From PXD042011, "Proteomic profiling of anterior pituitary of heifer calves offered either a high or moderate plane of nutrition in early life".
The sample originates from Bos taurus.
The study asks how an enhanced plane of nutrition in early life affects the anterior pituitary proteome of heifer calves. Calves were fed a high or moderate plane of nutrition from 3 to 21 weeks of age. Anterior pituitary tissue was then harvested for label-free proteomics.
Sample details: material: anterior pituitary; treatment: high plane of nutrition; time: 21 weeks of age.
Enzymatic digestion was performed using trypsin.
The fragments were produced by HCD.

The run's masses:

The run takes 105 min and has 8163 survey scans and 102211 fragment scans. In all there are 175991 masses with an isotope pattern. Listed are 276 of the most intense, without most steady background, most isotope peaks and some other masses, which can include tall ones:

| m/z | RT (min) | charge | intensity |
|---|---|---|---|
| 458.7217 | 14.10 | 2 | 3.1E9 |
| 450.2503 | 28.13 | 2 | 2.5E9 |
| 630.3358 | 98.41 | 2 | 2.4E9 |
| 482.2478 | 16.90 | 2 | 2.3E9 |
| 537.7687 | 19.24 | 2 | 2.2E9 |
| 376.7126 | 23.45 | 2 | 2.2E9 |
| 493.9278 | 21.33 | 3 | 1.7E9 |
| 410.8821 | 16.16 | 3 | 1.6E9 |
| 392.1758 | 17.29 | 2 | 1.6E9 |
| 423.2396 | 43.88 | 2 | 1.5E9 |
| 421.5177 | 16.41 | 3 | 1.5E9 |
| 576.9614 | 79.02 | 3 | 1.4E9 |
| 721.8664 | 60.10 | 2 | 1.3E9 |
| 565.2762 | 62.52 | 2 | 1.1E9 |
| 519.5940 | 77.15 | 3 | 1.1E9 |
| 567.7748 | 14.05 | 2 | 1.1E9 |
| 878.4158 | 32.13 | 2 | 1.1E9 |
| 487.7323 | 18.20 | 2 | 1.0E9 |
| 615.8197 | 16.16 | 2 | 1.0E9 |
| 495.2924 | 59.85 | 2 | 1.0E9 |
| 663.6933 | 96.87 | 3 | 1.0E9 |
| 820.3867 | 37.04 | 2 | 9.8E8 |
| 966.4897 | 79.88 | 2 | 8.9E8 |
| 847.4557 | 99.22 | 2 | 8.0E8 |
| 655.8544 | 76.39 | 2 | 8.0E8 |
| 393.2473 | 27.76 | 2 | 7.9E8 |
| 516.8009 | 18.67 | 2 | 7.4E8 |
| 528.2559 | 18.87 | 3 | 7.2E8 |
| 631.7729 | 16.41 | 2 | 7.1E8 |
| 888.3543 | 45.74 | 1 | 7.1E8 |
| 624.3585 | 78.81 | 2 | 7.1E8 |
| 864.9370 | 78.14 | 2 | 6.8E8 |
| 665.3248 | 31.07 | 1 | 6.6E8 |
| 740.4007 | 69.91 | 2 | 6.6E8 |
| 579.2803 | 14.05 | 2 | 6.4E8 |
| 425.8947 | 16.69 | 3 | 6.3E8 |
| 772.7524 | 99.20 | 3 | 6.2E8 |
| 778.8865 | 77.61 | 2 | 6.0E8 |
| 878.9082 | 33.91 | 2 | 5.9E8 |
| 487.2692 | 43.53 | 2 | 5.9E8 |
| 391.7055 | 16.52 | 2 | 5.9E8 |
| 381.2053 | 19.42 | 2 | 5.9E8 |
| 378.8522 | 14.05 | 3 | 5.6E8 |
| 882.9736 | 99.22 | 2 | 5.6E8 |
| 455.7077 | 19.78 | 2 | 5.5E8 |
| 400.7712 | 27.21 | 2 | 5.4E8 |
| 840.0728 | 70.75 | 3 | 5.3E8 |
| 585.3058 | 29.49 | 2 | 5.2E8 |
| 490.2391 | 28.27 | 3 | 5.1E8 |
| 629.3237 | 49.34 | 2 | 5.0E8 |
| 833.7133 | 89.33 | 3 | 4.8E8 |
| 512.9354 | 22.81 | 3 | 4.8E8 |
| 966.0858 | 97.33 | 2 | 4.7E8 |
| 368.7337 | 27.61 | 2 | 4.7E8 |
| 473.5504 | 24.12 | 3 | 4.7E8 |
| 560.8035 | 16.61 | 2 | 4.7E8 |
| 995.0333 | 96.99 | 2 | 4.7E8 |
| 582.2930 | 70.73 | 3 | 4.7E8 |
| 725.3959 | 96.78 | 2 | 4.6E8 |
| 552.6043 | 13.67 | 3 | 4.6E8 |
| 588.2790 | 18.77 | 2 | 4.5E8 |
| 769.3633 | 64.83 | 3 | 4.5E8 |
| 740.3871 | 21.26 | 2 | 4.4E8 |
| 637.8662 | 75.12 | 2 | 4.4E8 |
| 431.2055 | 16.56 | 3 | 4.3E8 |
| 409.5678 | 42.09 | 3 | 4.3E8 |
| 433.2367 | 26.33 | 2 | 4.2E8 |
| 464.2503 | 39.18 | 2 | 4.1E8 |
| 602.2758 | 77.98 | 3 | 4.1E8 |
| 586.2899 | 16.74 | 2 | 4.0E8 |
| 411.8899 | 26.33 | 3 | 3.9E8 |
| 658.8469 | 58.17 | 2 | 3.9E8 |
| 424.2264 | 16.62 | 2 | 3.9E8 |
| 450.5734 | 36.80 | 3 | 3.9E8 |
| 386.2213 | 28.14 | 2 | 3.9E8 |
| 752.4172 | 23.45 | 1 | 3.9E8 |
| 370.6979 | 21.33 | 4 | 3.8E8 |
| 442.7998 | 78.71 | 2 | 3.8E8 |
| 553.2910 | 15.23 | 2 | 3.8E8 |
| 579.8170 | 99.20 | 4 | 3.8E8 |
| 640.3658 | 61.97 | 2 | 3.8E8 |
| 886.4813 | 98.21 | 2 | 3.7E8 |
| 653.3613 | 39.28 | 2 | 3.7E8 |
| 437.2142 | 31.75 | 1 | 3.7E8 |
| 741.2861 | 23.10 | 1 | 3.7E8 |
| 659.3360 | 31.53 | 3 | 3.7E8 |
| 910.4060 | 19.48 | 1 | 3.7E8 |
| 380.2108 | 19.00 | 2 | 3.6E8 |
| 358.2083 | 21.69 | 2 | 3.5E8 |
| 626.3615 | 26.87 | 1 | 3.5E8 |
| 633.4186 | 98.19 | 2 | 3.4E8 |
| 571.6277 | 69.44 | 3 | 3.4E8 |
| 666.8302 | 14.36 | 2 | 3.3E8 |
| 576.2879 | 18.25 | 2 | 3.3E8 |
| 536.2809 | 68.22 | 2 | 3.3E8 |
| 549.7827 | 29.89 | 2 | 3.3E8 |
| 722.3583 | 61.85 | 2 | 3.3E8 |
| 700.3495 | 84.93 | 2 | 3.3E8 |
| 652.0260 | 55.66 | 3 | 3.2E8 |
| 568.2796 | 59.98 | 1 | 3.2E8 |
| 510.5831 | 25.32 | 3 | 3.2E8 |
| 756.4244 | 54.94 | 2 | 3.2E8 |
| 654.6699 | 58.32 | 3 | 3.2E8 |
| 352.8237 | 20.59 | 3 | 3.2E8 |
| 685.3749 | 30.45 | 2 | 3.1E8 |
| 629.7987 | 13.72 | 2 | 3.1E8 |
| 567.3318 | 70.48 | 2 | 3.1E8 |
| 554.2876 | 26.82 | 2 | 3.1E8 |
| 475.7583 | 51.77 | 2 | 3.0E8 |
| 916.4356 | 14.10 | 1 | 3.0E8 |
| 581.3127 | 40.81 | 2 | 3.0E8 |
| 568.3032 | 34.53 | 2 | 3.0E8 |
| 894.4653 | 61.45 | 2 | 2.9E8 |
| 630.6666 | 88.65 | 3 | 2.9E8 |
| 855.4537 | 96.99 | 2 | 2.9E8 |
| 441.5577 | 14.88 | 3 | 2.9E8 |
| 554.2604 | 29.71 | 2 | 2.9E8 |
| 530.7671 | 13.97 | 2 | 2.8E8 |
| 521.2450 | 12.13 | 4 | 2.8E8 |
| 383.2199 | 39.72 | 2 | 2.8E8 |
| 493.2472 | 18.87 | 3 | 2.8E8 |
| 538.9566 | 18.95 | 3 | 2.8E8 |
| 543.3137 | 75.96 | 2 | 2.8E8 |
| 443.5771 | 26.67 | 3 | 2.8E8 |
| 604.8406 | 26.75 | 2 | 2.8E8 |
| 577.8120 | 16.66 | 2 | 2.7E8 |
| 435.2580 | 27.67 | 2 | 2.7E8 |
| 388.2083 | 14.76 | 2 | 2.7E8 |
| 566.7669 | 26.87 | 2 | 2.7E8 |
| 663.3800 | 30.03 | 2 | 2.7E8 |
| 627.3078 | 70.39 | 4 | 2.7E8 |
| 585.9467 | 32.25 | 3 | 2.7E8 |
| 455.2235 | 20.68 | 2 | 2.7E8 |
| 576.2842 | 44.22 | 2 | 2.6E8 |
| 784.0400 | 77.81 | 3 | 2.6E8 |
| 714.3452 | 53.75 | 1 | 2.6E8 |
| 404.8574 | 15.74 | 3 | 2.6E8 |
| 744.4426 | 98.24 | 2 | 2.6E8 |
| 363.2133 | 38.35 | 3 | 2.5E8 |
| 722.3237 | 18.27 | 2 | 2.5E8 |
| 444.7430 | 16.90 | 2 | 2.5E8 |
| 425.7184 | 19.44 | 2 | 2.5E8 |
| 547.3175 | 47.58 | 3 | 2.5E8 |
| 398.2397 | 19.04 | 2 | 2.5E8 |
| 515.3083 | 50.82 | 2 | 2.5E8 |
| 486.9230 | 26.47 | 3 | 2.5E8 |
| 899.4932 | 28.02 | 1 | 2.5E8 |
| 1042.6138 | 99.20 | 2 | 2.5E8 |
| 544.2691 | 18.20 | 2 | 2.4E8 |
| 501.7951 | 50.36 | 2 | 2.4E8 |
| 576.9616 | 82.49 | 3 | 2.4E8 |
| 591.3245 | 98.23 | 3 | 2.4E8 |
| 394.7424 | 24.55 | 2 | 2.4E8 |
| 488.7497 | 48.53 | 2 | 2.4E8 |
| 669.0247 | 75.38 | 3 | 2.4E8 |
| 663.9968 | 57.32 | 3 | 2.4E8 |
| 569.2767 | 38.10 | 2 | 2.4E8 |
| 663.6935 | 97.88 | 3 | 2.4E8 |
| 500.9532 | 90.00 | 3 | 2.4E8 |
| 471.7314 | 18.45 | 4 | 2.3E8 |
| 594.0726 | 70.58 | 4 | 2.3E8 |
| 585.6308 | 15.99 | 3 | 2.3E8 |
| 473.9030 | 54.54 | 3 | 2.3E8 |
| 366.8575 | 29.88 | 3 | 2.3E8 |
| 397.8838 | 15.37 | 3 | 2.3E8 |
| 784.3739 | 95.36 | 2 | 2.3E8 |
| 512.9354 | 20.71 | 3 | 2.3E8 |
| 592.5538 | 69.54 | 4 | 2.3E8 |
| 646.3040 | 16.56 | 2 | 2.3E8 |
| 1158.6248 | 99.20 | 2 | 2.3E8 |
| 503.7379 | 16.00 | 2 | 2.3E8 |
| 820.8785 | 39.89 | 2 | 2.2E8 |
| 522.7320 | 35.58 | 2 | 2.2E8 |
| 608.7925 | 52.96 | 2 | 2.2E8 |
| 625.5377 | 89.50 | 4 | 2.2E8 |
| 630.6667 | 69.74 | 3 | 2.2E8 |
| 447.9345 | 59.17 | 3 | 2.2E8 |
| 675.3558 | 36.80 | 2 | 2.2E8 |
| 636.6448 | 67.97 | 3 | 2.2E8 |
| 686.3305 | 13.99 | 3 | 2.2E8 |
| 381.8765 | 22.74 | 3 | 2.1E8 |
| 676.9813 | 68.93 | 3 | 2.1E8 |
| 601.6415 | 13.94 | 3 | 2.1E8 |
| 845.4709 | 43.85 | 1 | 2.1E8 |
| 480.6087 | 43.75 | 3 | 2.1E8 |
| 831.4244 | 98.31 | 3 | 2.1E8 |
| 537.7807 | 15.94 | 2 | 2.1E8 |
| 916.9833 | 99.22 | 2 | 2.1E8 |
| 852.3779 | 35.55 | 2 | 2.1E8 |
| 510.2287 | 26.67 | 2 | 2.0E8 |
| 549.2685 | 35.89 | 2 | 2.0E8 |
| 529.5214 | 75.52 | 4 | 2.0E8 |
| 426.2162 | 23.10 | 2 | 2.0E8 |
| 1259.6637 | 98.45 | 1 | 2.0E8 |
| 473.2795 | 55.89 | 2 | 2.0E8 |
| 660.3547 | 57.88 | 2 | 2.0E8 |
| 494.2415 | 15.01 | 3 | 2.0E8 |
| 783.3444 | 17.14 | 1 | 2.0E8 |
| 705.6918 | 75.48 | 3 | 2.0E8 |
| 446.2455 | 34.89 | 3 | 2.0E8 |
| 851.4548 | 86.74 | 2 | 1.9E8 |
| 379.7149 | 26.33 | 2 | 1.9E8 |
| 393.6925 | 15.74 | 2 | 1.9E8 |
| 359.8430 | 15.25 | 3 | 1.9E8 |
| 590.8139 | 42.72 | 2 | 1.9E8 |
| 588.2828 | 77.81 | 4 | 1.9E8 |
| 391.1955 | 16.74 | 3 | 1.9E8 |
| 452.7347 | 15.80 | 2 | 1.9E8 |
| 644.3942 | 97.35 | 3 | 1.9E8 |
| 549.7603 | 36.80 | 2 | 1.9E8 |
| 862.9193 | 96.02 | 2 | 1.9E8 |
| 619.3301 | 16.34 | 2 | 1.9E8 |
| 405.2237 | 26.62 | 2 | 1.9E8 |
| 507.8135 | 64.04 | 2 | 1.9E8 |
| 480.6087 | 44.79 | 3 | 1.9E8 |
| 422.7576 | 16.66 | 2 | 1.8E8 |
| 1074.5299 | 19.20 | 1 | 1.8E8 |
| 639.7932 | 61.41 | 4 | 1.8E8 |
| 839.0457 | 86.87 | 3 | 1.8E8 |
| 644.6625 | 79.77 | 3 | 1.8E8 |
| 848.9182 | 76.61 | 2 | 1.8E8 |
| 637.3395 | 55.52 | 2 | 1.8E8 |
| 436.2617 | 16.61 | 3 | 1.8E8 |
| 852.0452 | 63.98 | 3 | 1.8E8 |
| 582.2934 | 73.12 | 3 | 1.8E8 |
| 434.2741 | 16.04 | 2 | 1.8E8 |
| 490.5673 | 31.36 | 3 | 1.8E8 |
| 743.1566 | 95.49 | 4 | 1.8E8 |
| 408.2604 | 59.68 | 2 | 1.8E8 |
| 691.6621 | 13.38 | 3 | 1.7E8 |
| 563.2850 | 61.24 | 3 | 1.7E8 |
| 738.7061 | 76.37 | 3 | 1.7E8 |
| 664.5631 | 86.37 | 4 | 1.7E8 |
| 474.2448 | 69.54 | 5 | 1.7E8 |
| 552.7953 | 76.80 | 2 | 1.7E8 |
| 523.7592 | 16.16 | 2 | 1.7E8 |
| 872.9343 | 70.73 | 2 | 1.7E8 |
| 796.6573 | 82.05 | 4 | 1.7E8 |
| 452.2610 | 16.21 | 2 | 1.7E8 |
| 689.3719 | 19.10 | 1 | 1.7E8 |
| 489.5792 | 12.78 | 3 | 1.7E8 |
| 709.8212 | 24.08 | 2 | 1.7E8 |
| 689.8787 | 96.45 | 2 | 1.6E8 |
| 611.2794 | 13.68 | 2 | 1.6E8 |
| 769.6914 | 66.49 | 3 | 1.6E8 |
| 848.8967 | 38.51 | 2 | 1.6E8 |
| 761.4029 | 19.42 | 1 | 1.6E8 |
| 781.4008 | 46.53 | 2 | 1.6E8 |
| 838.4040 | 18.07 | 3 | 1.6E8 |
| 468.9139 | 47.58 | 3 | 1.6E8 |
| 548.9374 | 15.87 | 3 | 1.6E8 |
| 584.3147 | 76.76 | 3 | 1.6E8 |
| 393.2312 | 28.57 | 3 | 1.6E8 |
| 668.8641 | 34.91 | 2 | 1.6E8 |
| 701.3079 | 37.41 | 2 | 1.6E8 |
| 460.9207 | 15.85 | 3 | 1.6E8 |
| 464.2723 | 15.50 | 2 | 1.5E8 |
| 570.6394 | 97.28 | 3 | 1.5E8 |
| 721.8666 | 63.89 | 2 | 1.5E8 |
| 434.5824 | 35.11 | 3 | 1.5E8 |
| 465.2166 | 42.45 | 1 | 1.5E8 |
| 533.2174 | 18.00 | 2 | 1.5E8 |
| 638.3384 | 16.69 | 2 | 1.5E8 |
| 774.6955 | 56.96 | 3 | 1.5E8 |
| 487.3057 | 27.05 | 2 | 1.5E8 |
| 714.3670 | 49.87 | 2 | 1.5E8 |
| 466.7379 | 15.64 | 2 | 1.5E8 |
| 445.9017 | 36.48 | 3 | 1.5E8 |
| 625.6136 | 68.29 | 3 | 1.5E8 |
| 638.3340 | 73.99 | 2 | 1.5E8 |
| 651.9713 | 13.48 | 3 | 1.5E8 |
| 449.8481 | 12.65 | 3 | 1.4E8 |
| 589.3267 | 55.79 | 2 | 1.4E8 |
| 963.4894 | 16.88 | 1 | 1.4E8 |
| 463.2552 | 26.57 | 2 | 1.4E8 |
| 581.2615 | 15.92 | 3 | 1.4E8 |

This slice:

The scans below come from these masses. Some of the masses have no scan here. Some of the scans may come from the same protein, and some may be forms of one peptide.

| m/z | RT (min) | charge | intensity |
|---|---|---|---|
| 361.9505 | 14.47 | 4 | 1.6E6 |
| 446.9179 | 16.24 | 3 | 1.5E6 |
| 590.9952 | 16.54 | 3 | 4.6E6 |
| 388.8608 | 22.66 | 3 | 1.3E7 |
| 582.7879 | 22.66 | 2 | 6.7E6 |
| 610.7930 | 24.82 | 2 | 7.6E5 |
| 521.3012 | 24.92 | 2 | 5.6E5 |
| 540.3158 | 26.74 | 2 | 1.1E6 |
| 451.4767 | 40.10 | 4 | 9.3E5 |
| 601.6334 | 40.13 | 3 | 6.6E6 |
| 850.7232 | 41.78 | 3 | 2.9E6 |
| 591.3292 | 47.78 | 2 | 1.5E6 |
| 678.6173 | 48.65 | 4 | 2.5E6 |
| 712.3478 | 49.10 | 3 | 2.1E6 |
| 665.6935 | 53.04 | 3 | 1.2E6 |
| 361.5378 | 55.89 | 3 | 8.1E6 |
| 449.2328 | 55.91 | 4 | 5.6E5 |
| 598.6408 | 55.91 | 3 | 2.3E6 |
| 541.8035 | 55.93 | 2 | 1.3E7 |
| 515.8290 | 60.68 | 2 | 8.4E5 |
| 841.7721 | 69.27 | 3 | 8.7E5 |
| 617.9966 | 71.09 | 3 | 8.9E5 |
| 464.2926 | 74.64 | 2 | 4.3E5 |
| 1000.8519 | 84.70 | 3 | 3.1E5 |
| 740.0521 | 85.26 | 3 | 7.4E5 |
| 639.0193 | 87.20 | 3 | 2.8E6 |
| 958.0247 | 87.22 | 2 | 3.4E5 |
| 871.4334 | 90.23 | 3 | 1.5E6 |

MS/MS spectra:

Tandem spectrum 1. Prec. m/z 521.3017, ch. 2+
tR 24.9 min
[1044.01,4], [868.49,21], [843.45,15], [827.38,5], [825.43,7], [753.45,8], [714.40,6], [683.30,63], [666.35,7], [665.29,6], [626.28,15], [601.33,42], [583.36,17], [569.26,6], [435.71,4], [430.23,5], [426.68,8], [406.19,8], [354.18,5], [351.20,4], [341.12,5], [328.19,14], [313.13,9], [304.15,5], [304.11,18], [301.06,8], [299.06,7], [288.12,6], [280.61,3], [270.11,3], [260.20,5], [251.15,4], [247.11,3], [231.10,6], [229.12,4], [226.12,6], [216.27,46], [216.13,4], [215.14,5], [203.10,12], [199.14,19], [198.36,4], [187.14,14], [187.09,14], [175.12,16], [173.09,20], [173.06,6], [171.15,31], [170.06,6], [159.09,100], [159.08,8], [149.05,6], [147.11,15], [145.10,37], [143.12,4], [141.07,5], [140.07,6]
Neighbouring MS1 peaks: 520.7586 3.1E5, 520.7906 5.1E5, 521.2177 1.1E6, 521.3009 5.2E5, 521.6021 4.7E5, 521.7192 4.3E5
Annotation: 601.33 y(6), 171.15 a(2), 199.14 b(2), 147.11 y(1), 843.45 y(8), 328.19 b(3), 354.18 internal PQGA
ID: VVEIPQGATK (0.90)
Protein: Thrombospondin type 1 domain containing 4 (THSD4, A0AAA9TWY4)

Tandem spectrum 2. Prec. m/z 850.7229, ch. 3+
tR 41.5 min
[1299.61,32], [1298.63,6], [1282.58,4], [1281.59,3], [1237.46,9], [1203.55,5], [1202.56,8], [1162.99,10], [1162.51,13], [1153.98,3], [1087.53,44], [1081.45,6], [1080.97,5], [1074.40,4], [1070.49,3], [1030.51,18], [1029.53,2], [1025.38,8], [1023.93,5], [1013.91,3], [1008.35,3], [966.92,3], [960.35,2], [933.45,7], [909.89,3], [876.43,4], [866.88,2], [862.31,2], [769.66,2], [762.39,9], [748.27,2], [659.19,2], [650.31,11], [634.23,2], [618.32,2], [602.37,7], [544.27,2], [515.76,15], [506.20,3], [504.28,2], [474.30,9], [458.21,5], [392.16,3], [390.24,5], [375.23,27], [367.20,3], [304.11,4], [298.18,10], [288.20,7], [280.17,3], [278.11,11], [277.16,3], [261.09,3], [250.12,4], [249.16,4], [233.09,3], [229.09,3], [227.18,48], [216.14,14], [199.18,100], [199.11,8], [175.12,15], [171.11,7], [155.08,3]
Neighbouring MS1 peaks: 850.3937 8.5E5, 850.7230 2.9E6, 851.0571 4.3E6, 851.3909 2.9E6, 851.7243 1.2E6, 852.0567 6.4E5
Annotation: none made
ID: unassigned

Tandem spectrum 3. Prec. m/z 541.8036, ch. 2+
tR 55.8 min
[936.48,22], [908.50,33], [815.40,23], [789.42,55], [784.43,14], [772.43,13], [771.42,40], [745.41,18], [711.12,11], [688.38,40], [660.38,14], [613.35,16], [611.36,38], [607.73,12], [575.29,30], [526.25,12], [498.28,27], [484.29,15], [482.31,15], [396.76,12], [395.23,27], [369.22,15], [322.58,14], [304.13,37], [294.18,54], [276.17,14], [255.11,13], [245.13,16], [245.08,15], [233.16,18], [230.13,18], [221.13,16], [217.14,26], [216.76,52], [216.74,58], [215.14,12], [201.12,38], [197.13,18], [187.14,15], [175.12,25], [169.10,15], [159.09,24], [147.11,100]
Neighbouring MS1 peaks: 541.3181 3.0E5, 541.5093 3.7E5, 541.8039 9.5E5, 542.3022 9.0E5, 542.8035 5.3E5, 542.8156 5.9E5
Annotation: 147.11 y(1), 789.42 b(7), 294.18 y(2), 688.38 b(6), 771.42 b(7)-H2O, 908.50 a(8), 575.29 b(5), 395.23 y(3), 936.48 b(8), 484.29 y(8)++, 276.17 y(2)-H2O, 660.38 a(6), 255.11 b(2)-NH3
ID: DRGFVLTFK (0.98)
Protein: Dolichyl-diphosphooligosaccharide--protein glycosyltransferase 48 kDa subunit (DDOST, A6QPY0)

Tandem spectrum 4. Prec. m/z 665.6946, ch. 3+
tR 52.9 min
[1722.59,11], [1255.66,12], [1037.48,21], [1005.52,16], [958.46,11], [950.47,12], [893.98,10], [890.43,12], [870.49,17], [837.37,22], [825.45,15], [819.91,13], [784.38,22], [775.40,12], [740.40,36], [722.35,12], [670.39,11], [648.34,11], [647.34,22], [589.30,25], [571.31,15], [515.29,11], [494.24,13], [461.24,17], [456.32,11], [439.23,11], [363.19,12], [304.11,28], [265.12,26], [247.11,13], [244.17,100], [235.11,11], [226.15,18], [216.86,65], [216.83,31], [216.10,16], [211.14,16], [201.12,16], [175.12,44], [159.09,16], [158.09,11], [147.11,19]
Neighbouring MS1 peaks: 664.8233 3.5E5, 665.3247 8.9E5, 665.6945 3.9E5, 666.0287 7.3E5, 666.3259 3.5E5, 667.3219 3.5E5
Annotation: 244.17 y(2), 740.40 b(7), 784.38 b(14)++, 147.11 y(1), 226.15 y(2)-H2O, 1005.52 y(9), 819.91 b(15)++, 775.40 b(14)-H2O++, 1255.66 y(11), 515.29 b(5), 439.23 b(8)++
ID: RISASPQHLTAFEEAIPK (0.90)
Protein: Aspartyl aminopeptidase (DNPEP, Q2HJH1)

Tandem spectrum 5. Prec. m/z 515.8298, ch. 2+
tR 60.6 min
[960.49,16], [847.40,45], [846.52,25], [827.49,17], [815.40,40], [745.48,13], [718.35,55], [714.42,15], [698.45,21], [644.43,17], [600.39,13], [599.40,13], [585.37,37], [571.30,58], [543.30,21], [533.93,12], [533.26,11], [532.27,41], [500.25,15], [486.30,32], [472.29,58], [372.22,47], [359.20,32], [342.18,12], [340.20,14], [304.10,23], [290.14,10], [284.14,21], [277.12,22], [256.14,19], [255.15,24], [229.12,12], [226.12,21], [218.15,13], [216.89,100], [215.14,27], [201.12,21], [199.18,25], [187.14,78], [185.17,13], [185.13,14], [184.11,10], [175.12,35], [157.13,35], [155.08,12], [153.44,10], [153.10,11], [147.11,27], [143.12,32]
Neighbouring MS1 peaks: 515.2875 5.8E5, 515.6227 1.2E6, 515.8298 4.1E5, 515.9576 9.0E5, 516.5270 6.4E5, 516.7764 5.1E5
Annotation: 157.13 a(2), 147.11 y(1), 846.52 y(8), 644.43 y(6), 185.13 b(2), 745.48 y(7)
ID: ALTTITALVK (0.60)
Protein: Sphingomyelin phosphodiesterase (SMPD1, Q0VD19), if the peptide is right

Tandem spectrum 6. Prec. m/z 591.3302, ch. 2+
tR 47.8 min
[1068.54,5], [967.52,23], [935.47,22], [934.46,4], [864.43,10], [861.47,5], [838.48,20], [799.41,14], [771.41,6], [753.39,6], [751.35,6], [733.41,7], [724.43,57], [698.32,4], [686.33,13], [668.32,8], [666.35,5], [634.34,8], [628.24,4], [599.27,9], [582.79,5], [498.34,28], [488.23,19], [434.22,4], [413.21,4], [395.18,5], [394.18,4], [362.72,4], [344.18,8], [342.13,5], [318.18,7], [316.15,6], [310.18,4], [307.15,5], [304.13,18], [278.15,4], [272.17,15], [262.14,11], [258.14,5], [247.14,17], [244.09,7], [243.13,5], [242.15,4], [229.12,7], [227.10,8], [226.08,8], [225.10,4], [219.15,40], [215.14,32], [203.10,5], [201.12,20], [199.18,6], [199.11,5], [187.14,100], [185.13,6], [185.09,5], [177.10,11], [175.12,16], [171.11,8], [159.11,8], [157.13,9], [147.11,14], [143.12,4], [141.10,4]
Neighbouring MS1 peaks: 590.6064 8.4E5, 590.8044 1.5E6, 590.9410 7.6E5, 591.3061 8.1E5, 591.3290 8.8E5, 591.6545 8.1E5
Annotation: 187.14 a(2), 724.43 y(6), 215.14 b(2), 498.34 y(4), 967.52 y(8), 838.48 y(7), 175.12 y(1), 344.18 b(3), 362.72 y(6)++
ID: TLENPEPLLR (0.99)
Protein: TRPM8 channel-associated factor 1 (TCAF1, A5PJN5)
Another precursor seems to contribute: NRPSSGSLIQVVTTEGK [z=3] - 147.11 y(1), 634.34 y(6), 733.41 y(7), 799.41 b(8), 861.47 y(8)

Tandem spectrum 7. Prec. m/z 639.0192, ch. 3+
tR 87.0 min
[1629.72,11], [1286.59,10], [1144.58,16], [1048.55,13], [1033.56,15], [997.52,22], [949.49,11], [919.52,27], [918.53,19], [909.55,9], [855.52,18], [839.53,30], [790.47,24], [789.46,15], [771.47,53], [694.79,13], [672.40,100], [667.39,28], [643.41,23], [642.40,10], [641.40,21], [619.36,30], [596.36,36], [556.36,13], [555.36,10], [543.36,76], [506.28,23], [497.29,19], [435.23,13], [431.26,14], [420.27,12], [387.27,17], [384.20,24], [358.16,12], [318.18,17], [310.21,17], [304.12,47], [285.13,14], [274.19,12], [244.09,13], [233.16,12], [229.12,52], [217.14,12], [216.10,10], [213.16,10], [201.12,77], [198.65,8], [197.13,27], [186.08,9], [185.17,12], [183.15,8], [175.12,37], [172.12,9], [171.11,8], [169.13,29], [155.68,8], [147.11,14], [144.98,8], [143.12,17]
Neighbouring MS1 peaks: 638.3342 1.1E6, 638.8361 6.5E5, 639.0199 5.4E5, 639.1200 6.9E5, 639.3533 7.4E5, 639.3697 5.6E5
Annotation: 672.40 y(6), 543.36 y(5), 771.47 y(7), 175.12 y(1), 596.36 b(5), 667.39 b(6), 384.20 b(3), 997.52 b(9), 918.53 y(8), 497.29 b(4), 387.27 y(3), 1144.58 b(10), 1033.56 y(9), 285.13 b(2), 274.19 y(2)
ID: FHVLVASQDFVEGVLVR (0.99)
Protein: Target of myb1 membrane trafficking protein (TOM1, A0A3Q1MAL1)

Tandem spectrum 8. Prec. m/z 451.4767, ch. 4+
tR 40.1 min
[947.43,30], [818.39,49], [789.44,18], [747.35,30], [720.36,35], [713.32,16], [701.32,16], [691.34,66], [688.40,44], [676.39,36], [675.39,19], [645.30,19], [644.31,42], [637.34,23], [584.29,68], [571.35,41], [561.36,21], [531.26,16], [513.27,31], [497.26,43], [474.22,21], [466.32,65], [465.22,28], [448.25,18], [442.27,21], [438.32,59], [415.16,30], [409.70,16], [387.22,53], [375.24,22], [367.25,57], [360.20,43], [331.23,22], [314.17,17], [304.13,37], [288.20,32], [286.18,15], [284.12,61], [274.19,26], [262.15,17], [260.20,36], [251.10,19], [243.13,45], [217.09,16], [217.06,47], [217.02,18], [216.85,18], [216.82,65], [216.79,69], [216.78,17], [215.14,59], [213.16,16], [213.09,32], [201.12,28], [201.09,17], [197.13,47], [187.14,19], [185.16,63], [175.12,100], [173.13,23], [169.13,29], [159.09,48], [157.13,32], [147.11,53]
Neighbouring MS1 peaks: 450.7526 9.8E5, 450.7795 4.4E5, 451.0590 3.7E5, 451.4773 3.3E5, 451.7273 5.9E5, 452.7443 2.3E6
Annotation: 175.12 y(1), 584.29 y(5), 284.12 internal PAD, 818.39 y(7), 497.26 y(4), 360.20 y(3), 644.31 b(6), 513.27 b(5), 415.16 internal PADM, 947.43 y(8), 747.35 y(6), 465.22 y(8)-H2O++, 474.22 y(8)++, 645.30 b(12)-NH3++, 314.17 internal IEA, 409.70 y(7)++
ID: TKPADMVIEAYSHGQR (0.99)
Protein: Pyridoxal phosphate homeostasis protein (PLPBP, Q3T0G5)

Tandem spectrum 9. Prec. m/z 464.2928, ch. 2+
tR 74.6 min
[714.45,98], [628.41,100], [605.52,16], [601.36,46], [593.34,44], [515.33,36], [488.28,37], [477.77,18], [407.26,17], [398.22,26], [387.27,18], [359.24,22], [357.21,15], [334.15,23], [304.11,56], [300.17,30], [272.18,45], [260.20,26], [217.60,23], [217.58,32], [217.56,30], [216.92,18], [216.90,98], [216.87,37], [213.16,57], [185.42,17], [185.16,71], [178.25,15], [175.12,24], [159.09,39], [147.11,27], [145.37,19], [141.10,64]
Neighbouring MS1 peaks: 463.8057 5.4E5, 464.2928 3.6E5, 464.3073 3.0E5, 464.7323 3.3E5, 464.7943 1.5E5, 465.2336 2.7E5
Annotation: 628.41 y(5), 272.18 a(2), 159.09 W immonium, 515.33 y(4), 300.17 b(2), 175.12 y(1), 387.27 y(3)
ID: LWLQVLR (0.95)
Protein: BAI1 associated protein 3 (BAIAP3, A0AAA9TLY5)

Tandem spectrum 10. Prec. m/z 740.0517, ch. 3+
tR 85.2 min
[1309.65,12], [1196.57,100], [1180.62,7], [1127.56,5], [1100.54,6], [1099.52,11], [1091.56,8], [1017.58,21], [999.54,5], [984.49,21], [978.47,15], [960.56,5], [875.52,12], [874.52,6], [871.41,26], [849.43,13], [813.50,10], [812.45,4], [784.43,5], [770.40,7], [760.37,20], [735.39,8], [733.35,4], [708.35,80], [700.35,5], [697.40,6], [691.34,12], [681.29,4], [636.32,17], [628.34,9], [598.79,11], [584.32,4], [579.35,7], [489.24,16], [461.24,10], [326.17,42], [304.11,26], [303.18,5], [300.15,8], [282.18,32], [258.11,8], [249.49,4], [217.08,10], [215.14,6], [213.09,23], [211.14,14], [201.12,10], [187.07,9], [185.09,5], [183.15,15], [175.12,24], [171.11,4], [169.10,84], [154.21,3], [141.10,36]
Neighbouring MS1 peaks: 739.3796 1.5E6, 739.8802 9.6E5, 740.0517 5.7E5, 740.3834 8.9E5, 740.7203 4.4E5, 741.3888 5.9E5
Annotation: 282.18 b(3)-H2O, 175.12 y(1), 636.32 y(4), 978.47 y(7), 849.43 y(6), 1091.56 y(8), 735.39 y(5), 697.40 b(6), 303.18 y(2), 999.54 b(9), 784.43 b(7), 1127.56 b(10), 584.32 b(5)
ID: VLSHFLSSQQLENVFWQR (0.99)
Protein: LLGL scribble cell polarity complex component 2 (LLGL2, A0AAA9SWS7)
Another precursor seems to contribute: APLPDLYPFGTMR [z=2] - 169.10 b(2), 708.35 y(6), 770.40 b(7), 871.41 y(7), 984.49 y(8), 1099.52 y(9), 1196.57 y(10), 1309.65 y(11)

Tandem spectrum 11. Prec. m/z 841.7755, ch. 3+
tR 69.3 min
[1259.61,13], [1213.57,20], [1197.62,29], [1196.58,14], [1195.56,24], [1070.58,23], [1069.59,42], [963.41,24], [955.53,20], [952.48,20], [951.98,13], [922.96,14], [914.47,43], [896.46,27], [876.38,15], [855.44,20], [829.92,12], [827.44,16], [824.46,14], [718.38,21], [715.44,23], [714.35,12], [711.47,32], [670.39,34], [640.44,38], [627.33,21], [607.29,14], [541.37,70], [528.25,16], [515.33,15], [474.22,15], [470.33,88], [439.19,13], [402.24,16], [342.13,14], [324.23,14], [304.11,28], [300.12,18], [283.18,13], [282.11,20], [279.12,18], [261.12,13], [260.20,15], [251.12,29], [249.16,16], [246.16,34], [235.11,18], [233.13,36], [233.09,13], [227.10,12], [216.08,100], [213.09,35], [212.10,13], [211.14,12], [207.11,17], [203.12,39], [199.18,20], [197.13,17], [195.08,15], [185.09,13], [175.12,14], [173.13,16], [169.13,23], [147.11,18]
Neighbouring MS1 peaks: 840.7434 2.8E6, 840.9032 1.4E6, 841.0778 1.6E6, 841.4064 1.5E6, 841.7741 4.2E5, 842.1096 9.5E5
Annotation: 470.33 y(4), 541.37 y(5), 914.47 b(8), 1069.59 y(10), 640.44 y(6), 711.47 y(7), 896.46 b(8)-H2O, 1195.56 b(11)-H2O, 627.33 b(5), 1213.57 b(11), 955.53 y(9), 147.11 y(1), 528.25 b(4), 827.44 b(7), 260.20 y(2), 607.29 b(11)++, 324.23 internal PLL, 714.35 b(6)
ID: YVQHVSLSPDSIQNDEAVAPLLK (0.99)
Protein: BAI1 associated protein 3 (BAIAP3, A0AAA9TLY5)

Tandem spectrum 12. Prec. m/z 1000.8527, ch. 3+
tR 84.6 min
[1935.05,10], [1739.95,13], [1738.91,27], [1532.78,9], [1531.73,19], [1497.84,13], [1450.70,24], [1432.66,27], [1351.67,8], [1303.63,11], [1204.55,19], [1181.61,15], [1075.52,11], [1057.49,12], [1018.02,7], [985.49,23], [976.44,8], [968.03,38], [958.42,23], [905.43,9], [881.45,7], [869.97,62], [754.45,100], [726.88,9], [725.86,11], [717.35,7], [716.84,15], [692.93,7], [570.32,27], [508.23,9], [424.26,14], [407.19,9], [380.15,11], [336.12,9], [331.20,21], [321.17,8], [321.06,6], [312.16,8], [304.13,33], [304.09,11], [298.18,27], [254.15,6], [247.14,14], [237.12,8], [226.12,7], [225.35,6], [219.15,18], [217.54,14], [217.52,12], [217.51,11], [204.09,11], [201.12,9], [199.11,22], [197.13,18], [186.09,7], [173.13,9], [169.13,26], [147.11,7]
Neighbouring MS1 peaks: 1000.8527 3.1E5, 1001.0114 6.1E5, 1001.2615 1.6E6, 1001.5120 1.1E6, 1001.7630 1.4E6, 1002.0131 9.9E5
Annotation: 298.18 b(3), 1450.70 y(13), 199.11 b(2), 725.86 y(13)++, 905.43 y(8), 321.17 y(3), 881.45 y(16)++, 717.35 y(13)-NH3++, 147.11 y(1)
ID: TPVPETNLLGNTPTIPFTSLPSRDESSK picked at isotope +2 (0.85)
Protein: Receptor-interacting serine/threonine-protein kinase 1 (RIPK1, A0AAF6DMH7)

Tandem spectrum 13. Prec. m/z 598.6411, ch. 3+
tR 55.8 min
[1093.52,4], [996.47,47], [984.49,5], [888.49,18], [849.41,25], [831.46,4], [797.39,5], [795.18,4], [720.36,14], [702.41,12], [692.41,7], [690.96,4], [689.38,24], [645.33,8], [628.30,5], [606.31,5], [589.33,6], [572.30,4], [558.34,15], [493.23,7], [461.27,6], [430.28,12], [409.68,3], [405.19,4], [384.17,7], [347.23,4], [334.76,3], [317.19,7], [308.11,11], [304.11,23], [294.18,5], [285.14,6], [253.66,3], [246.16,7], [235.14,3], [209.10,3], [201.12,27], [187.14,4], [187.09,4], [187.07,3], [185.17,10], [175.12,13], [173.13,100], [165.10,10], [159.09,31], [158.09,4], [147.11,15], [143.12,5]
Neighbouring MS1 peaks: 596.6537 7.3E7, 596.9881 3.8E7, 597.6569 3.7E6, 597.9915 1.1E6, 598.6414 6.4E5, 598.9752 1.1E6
Annotation: 159.09 W immonium, 888.49 y(8), 147.11 y(1), 720.36 b(7), 702.41 y(6), 645.33 b(6)-H2O, 493.23 b(4), 285.14 b(2), 461.27 y(4), 589.33 y(5), 606.31 b(5), 831.46 y(7), 572.30 y(5)-NH3, 347.23 y(3)
ID: HFHALGGWGELQNSIK (0.99)
Protein: Leukotriene A-4 hydrolase (LTA4H, Q3SZH7)
Another precursor seems to contribute: TVFC[+57.0215]MQLAAR [z=2] - 175.12 y(1), 201.12 b(2), 246.16 y(2), 317.19 y(3), 430.28 y(4), 558.34 y(5), 689.38 y(6), 849.41 y(7), 996.47 y(8)

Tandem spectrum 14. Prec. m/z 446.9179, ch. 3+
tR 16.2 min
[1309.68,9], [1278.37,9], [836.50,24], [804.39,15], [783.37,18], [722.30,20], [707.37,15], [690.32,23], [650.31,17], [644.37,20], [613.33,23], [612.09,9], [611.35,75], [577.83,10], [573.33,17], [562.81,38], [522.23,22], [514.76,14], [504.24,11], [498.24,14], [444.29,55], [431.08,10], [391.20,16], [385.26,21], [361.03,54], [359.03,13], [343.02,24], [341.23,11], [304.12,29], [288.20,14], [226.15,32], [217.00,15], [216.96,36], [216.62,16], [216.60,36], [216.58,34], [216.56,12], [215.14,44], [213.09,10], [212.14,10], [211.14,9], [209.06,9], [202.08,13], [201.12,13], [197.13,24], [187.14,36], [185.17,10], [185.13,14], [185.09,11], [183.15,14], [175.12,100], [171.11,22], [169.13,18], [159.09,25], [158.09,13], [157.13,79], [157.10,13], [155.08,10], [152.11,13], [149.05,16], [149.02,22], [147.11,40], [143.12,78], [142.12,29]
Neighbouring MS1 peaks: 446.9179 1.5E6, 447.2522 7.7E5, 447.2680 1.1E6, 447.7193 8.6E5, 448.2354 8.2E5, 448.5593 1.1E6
Annotation: 175.12 y(1), 611.35 y(5), 215.14 b(2), 562.81 y(10)++, 187.14 a(2), 836.50 y(7), 197.13 b(2)-H2O, 613.33 y(11)++, 385.26 y(3), 288.20 y(2), 158.09 y(1)-NH3
ID: LTSNSPKPEPLR (0.99)
Protein: LLGL scribble cell polarity complex component 2 (LLGL2, A0AAA9SWS7)

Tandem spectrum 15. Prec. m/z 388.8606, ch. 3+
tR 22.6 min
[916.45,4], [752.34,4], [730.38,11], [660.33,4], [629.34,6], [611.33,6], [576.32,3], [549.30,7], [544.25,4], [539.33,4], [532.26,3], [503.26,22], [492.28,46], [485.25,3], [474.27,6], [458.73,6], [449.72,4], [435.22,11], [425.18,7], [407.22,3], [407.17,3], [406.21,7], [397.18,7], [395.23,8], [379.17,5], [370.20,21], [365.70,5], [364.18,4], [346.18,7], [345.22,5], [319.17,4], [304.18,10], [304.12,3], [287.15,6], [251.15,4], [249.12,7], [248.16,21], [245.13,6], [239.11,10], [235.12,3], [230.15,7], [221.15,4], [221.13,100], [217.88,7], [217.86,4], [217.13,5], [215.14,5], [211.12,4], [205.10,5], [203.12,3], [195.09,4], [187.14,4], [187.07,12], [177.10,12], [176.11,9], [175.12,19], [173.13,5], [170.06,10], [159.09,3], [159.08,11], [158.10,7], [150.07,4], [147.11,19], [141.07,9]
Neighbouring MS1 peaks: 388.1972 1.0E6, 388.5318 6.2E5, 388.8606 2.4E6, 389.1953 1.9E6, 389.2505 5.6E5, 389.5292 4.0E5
Annotation: 221.13 a(2), 492.28 y(4), 248.16 y(2), 147.11 y(1), 187.07 internal GE, 177.10 internal FG-CO, 159.08 internal GE-CO, 730.38 y(6), 239.11 internal TH, 395.23 y(3), 425.18 internal GETH, 249.12 b(2), 230.15 y(2)-H2O, 346.18 internal PFT, 611.33 y(5)-H2O, 458.73 y(8)++, 474.27 y(4)-H2O, 629.34 y(5), 245.13 internal PF, 287.15 y(7)+++, 365.70 y(6)++, 217.13 internal PF-CO, 205.10 internal FG, 211.12 internal TH-CO, 916.45 y(8), 752.34 b(7)-H2O, 449.72 y(8)-H2O++, 532.26 y(9)++, 235.12 internal HP
ID: TFGETHPFTK (0.99)
Protein: Leukotriene A-4 hydrolase (LTA4H, Q3SZH7)

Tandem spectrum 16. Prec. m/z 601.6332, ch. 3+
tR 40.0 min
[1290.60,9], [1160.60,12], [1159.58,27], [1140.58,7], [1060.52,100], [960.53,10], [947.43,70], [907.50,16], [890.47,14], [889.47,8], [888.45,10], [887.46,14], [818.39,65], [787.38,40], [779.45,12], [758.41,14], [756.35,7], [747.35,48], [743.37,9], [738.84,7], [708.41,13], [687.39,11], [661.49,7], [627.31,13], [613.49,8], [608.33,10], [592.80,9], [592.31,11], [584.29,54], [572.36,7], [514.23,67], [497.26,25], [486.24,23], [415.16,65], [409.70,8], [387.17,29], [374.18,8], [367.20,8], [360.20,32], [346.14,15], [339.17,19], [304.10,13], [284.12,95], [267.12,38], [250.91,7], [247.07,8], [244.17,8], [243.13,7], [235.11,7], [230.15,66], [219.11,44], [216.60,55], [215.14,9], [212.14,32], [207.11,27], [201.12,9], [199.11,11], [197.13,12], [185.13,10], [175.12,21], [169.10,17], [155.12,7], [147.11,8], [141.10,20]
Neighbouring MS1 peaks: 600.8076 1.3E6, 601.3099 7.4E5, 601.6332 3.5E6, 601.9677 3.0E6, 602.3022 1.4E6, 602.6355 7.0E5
The same neutral mass as scan 8, in a different charge state and at about the same time. Recurring here: scan 8's y(1), y(3), y(4), y(5), y(6), y(7), y(7)++ and y(8).
Annotation: 1060.52 y(9), 284.12 internal PAD, 947.43 y(8), 514.23 internal PADMV, 230.15 b(2), 415.16 internal PADM, 818.39 y(7), 584.29 y(5), 747.35 y(6), 787.38 y(14)++, 360.20 y(3), 212.14 b(2)-H2O, 207.11 internal AY-CO, 1159.58 y(10), 497.26 y(4), 175.12 y(1), 141.10 internal PA-CO, 169.10 internal PA, 346.14 internal DMV, 627.31 internal PADMVI, 743.37 b(7), 215.14 internal IE-CO, 247.07 internal DM, 374.18 y(6)++, 409.70 y(7)++, 243.13 internal IE, 738.84 y(13)++, 235.11 internal AY
ID: TKPADMVIEAYSHGQR (0.99)
Protein: Pyridoxal phosphate homeostasis protein (PLPBP, Q3T0G5)

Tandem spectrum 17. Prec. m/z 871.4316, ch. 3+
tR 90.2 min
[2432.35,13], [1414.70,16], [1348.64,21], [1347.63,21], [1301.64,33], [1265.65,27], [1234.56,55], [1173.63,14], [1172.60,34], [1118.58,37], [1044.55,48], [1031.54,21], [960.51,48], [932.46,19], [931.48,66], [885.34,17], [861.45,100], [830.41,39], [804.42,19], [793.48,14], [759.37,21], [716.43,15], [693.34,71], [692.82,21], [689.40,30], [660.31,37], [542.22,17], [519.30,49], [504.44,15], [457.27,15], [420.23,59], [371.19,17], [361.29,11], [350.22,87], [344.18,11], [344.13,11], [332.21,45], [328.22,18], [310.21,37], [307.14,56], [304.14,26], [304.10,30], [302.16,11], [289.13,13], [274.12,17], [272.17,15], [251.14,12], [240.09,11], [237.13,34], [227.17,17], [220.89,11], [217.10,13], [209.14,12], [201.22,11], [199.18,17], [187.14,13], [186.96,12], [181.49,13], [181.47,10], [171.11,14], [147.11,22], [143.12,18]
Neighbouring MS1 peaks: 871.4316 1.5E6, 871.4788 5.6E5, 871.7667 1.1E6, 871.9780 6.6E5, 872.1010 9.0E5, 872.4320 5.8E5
Annotation: 861.45 y(8), 350.22 b(3), 693.34 b(6), 420.23 y(3), 307.14 y(2), 1234.56 b(11), 519.30 y(4), 960.51 y(9), 332.21 b(3)-H2O, 310.21 internal VIP, 1118.58 y(11), 237.13 b(2), 689.40 y(6), 1265.65 y(12), 147.11 y(1), 1348.64 b(12) M+1, 1347.63 b(12), 1031.54 y(10), 804.42 y(7), 143.12 internal AV-CO, 542.22 internal PNTND, 274.12 internal LC[+57.0215], 171.11 internal AV, 289.13 y(2)-H2O, 209.14 a(2), 344.13 internal PMD
ID: HVIPMDPNTNDLFSAVGDGIVLC[+57.0215]K (0.99)
Protein: Lymphocyte cytosolic protein 1 (LCP1, A0A3Q1LSN0)
Another precursor seems to contribute: LLTLEQLTAVEMGAPR [z=2] - 227.17 b(2), 272.17 y(2), 328.22 b(3), 660.31 y(6), 830.41 y(8), 1044.55 y(10), 1172.60 y(11), 1301.64 y(12)

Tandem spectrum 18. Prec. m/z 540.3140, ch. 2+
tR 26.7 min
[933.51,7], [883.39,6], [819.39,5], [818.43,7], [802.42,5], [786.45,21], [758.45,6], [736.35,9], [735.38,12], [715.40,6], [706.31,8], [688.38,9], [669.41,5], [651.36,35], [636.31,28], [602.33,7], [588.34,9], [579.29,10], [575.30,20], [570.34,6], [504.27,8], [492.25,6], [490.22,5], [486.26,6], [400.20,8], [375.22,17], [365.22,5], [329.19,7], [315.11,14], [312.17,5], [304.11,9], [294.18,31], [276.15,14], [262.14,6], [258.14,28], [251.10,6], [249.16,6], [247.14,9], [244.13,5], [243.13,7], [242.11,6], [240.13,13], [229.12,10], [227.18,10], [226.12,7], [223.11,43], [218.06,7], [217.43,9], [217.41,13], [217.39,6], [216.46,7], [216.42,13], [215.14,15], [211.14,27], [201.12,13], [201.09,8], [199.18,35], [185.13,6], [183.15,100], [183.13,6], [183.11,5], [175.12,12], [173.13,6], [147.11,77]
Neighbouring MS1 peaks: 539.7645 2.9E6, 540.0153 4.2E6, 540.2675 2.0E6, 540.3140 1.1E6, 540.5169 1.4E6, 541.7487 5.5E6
Annotation: 147.11 y(1), 294.18 y(2), 786.45 b(8), 933.51 b(9), 602.33 b(6), 715.40 b(7), 758.45 a(8), 365.22 y(3)
ID: RISGTSIAFK (0.45)
Protein: Serine/threonine-protein kinase MARK1 (MARK1, G5E5D4), if the peptide is right

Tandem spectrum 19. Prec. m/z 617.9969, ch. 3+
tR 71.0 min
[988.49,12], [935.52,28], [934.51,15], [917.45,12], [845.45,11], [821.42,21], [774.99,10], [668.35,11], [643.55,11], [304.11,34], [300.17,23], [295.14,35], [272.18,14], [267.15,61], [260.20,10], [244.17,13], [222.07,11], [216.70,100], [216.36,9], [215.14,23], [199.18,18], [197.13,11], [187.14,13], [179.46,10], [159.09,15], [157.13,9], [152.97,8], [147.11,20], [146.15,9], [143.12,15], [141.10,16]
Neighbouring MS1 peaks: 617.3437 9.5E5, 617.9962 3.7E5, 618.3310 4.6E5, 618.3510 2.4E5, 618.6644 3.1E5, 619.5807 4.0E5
Annotation: 267.15 a(2), 295.14 b(2), 935.52 b(8), 147.11 y(1), 988.49 y(8), 917.45 y(7)
ID: FFITLLEAQADYHRK (0.90)
Protein: Rho GTPase-activating protein 17 (ARHGAP17, F1N458)

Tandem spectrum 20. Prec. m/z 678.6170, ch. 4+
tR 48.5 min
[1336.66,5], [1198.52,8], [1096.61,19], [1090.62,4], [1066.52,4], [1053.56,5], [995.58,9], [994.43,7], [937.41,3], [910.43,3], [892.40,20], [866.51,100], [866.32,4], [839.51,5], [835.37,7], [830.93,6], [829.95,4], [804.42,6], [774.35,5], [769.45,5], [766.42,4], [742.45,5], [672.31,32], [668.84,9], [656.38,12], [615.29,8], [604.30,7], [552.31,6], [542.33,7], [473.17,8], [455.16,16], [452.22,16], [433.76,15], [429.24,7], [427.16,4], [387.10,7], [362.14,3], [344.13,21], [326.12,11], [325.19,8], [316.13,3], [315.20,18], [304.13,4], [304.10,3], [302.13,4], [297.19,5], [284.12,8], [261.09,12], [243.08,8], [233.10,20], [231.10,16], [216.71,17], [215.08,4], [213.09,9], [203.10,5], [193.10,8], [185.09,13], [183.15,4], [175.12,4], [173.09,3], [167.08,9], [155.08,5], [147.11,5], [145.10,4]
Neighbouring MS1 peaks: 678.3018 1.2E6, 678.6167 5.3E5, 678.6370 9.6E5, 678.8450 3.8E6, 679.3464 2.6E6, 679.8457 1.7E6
Annotation: 742.45 y(7), 147.11 y(1), 1053.56 b(10), 839.51 y(8), 829.95 y(17)++, 1090.62 y(11), 766.42 b(7)
ID: VADRLPNLSSPSTEGPPGPPPGTALRK (0.60)
Protein: Target of myb1 membrane trafficking protein (TOM1, A0A3Q1MAL1), if the peptide is right
Another precursor seems to contribute: YDNRPGAYGFGYGYGYGR [z=3] - 175.12 y(1), 452.22 y(4), 672.31 y(6), 774.35 b(7), 835.37 y(7), 937.41 b(8), 994.43 b(9), 1198.52 b(11)

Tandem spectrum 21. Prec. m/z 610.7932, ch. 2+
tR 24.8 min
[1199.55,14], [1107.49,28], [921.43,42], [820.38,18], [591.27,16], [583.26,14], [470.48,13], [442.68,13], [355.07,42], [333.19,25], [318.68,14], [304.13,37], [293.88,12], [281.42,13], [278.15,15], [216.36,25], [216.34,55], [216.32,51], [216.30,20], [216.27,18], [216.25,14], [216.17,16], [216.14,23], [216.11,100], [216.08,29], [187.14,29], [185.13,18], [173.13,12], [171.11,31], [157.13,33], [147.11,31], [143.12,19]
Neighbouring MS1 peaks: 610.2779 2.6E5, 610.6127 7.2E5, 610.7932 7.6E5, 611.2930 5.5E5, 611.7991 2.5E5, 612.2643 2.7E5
Annotation: 921.43 y(7), 171.11 b(2), 147.11 y(1), 1107.49 y(9), 333.19 y(2), 143.12 a(2), 820.38 y(6), 591.27 y(4)
ID: LGETTQEEWK (0.99)
Protein: TRPM8 channel-associated factor 1 (TCAF1, A5PJN5)

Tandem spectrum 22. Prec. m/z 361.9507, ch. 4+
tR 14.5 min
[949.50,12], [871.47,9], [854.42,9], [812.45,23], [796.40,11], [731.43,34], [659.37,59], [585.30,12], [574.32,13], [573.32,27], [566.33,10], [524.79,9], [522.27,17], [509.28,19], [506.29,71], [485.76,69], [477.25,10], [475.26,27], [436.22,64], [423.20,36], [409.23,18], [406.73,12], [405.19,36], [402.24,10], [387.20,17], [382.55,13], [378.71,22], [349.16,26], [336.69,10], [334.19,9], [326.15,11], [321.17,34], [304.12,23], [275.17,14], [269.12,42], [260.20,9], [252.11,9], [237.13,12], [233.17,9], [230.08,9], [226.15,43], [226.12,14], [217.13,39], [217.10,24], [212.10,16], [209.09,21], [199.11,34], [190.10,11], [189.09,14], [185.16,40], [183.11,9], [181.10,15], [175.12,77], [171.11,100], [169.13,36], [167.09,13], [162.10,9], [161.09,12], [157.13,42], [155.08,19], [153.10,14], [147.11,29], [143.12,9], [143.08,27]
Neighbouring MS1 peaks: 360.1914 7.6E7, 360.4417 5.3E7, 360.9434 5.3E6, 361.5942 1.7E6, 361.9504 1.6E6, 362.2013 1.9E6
Annotation: 171.11 a(2), 199.11 b(2), 147.11 y(1), 573.32 y(10)++, 475.26 y(8)++, 812.45 y(7), 509.28 y(5), 181.10 b(2)-H2O, 275.17 y(3), 382.55 y(10)+++, 406.73 y(7)++, 336.69 y(12)++++, 524.79 y(9)++, 334.19 internal PVH
ID: TPTPVHFRPHGAK (0.99)
Protein: Large ribosomal subunit protein bL28m (MRPL28, Q2HJJ1)

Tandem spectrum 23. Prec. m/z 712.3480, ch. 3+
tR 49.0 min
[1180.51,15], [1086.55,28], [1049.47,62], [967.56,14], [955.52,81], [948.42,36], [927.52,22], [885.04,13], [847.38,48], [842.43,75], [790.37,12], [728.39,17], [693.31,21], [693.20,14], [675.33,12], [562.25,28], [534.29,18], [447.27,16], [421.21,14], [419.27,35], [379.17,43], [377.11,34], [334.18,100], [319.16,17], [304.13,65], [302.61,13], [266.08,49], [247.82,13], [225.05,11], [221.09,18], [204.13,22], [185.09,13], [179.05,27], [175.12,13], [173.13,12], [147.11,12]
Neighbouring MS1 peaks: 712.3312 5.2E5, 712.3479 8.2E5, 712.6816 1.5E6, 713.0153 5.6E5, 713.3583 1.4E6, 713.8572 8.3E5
Annotation: 955.52 b(8), 842.43 b(7), 1049.47 y(10), 847.38 y(8), 948.42 y(9), 1086.55 b(9), 562.25 y(5), 204.13 y(2), 927.52 a(8), 728.39 b(6), 319.16 y(3), 1180.51 y(11), 790.37 y(7), 675.33 y(6), 147.11 y(1)
ID: VREITENLMTTGDLDQDGK (0.99)
Protein: Lymphocyte cytosolic protein 1 (LCP1, A0A3Q1LSN0)

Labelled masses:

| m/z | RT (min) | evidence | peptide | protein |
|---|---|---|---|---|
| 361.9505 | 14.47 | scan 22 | TPTPVHFRPHGAK | MRPL28 |
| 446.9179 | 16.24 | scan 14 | LTSNSPKPEPLR | LLGL2 |
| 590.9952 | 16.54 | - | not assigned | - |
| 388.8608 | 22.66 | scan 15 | TFGETHPFTK | LTA4H |
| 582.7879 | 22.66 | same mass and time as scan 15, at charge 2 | TFGETHPFTK | LTA4H |
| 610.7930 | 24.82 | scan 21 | LGETTQEEWK | TCAF1 |
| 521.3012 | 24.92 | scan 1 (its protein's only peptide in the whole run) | VVEIPQGATK | THSD4 (rests on one peptide) |
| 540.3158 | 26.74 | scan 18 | RISGTSIAFK (only a guess) | MARK1, if the peptide is right |
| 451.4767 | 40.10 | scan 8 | TKPADMVIEAYSHGQR | PLPBP |
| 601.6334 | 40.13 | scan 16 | TKPADMVIEAYSHGQR | PLPBP |
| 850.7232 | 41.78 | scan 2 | not assigned | - |
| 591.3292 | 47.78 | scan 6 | TLENPEPLLR | TCAF1 |
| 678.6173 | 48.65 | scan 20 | VADRLPNLSSPSTEGPPGPPPGTALRK (uncertain) | TOM1, if the peptide is right |
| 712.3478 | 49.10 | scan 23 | VREITENLMTTGDLDQDGK | LCP1 |
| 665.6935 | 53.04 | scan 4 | RISASPQHLTAFEEAIPK | DNPEP |
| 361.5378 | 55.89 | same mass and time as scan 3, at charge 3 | DRGFVLTFK | DDOST |
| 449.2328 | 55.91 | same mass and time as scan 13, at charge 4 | HFHALGGWGELQNSIK | LTA4H |
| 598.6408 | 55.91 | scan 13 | HFHALGGWGELQNSIK | LTA4H |
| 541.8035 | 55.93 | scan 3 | DRGFVLTFK | DDOST |
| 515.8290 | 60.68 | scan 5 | ALTTITALVK (uncertain) | SMPD1, if the peptide is right |
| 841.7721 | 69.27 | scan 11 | YVQHVSLSPDSIQNDEAVAPLLK | BAIAP3 |
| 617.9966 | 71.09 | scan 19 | FFITLLEAQADYHRK | ARHGAP17 |
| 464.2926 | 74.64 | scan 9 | LWLQVLR | BAIAP3 |
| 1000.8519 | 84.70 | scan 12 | TPVPETNLLGNTPTIPFTSLPSRDESSK picked at isotope +2 | RIPK1 |
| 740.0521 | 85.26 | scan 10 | VLSHFLSSQQLENVFWQR | LLGL2 |
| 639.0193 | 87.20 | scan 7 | FHVLVASQDFVEGVLVR | TOM1 |
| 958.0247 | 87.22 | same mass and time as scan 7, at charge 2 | FHVLVASQDFVEGVLVR | TOM1 |
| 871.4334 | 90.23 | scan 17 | HVIPMDPNTNDLFSAVGDGIVLC[+57.0215]K | LCP1 |

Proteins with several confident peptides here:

- Scans 6 and 21: 2 peptides of TRPM8 channel-associated factor 1 (TCAF1, A5PJN5). These scans cover residues 642-651 and 680-689 of its 921 residues.
- Scans 9 and 11: 2 peptides of BAI1 associated protein 3 (BAIAP3, A0AAA9TLY5). These scans cover residues 667-673 and 839-861 of its 1152 residues.
- Scans 10 and 14: 2 peptides of LLGL scribble cell polarity complex component 2 (LLGL2, A0AAA9SWS7). These scans cover residues 310-327 and 346-357 of its 1109 residues.
- Scans 13 and 15: 2 peptides of Leukotriene A-4 hydrolase (LTA4H, Q3SZH7). These scans cover residues 340-365 of its 611 residues.
- Scans 17 and 23: 2 peptides of Lymphocyte cytosolic protein 1 (LCP1, A0A3Q1LSN0). These scans cover residues 50-68 and 142-165 of its 636 residues.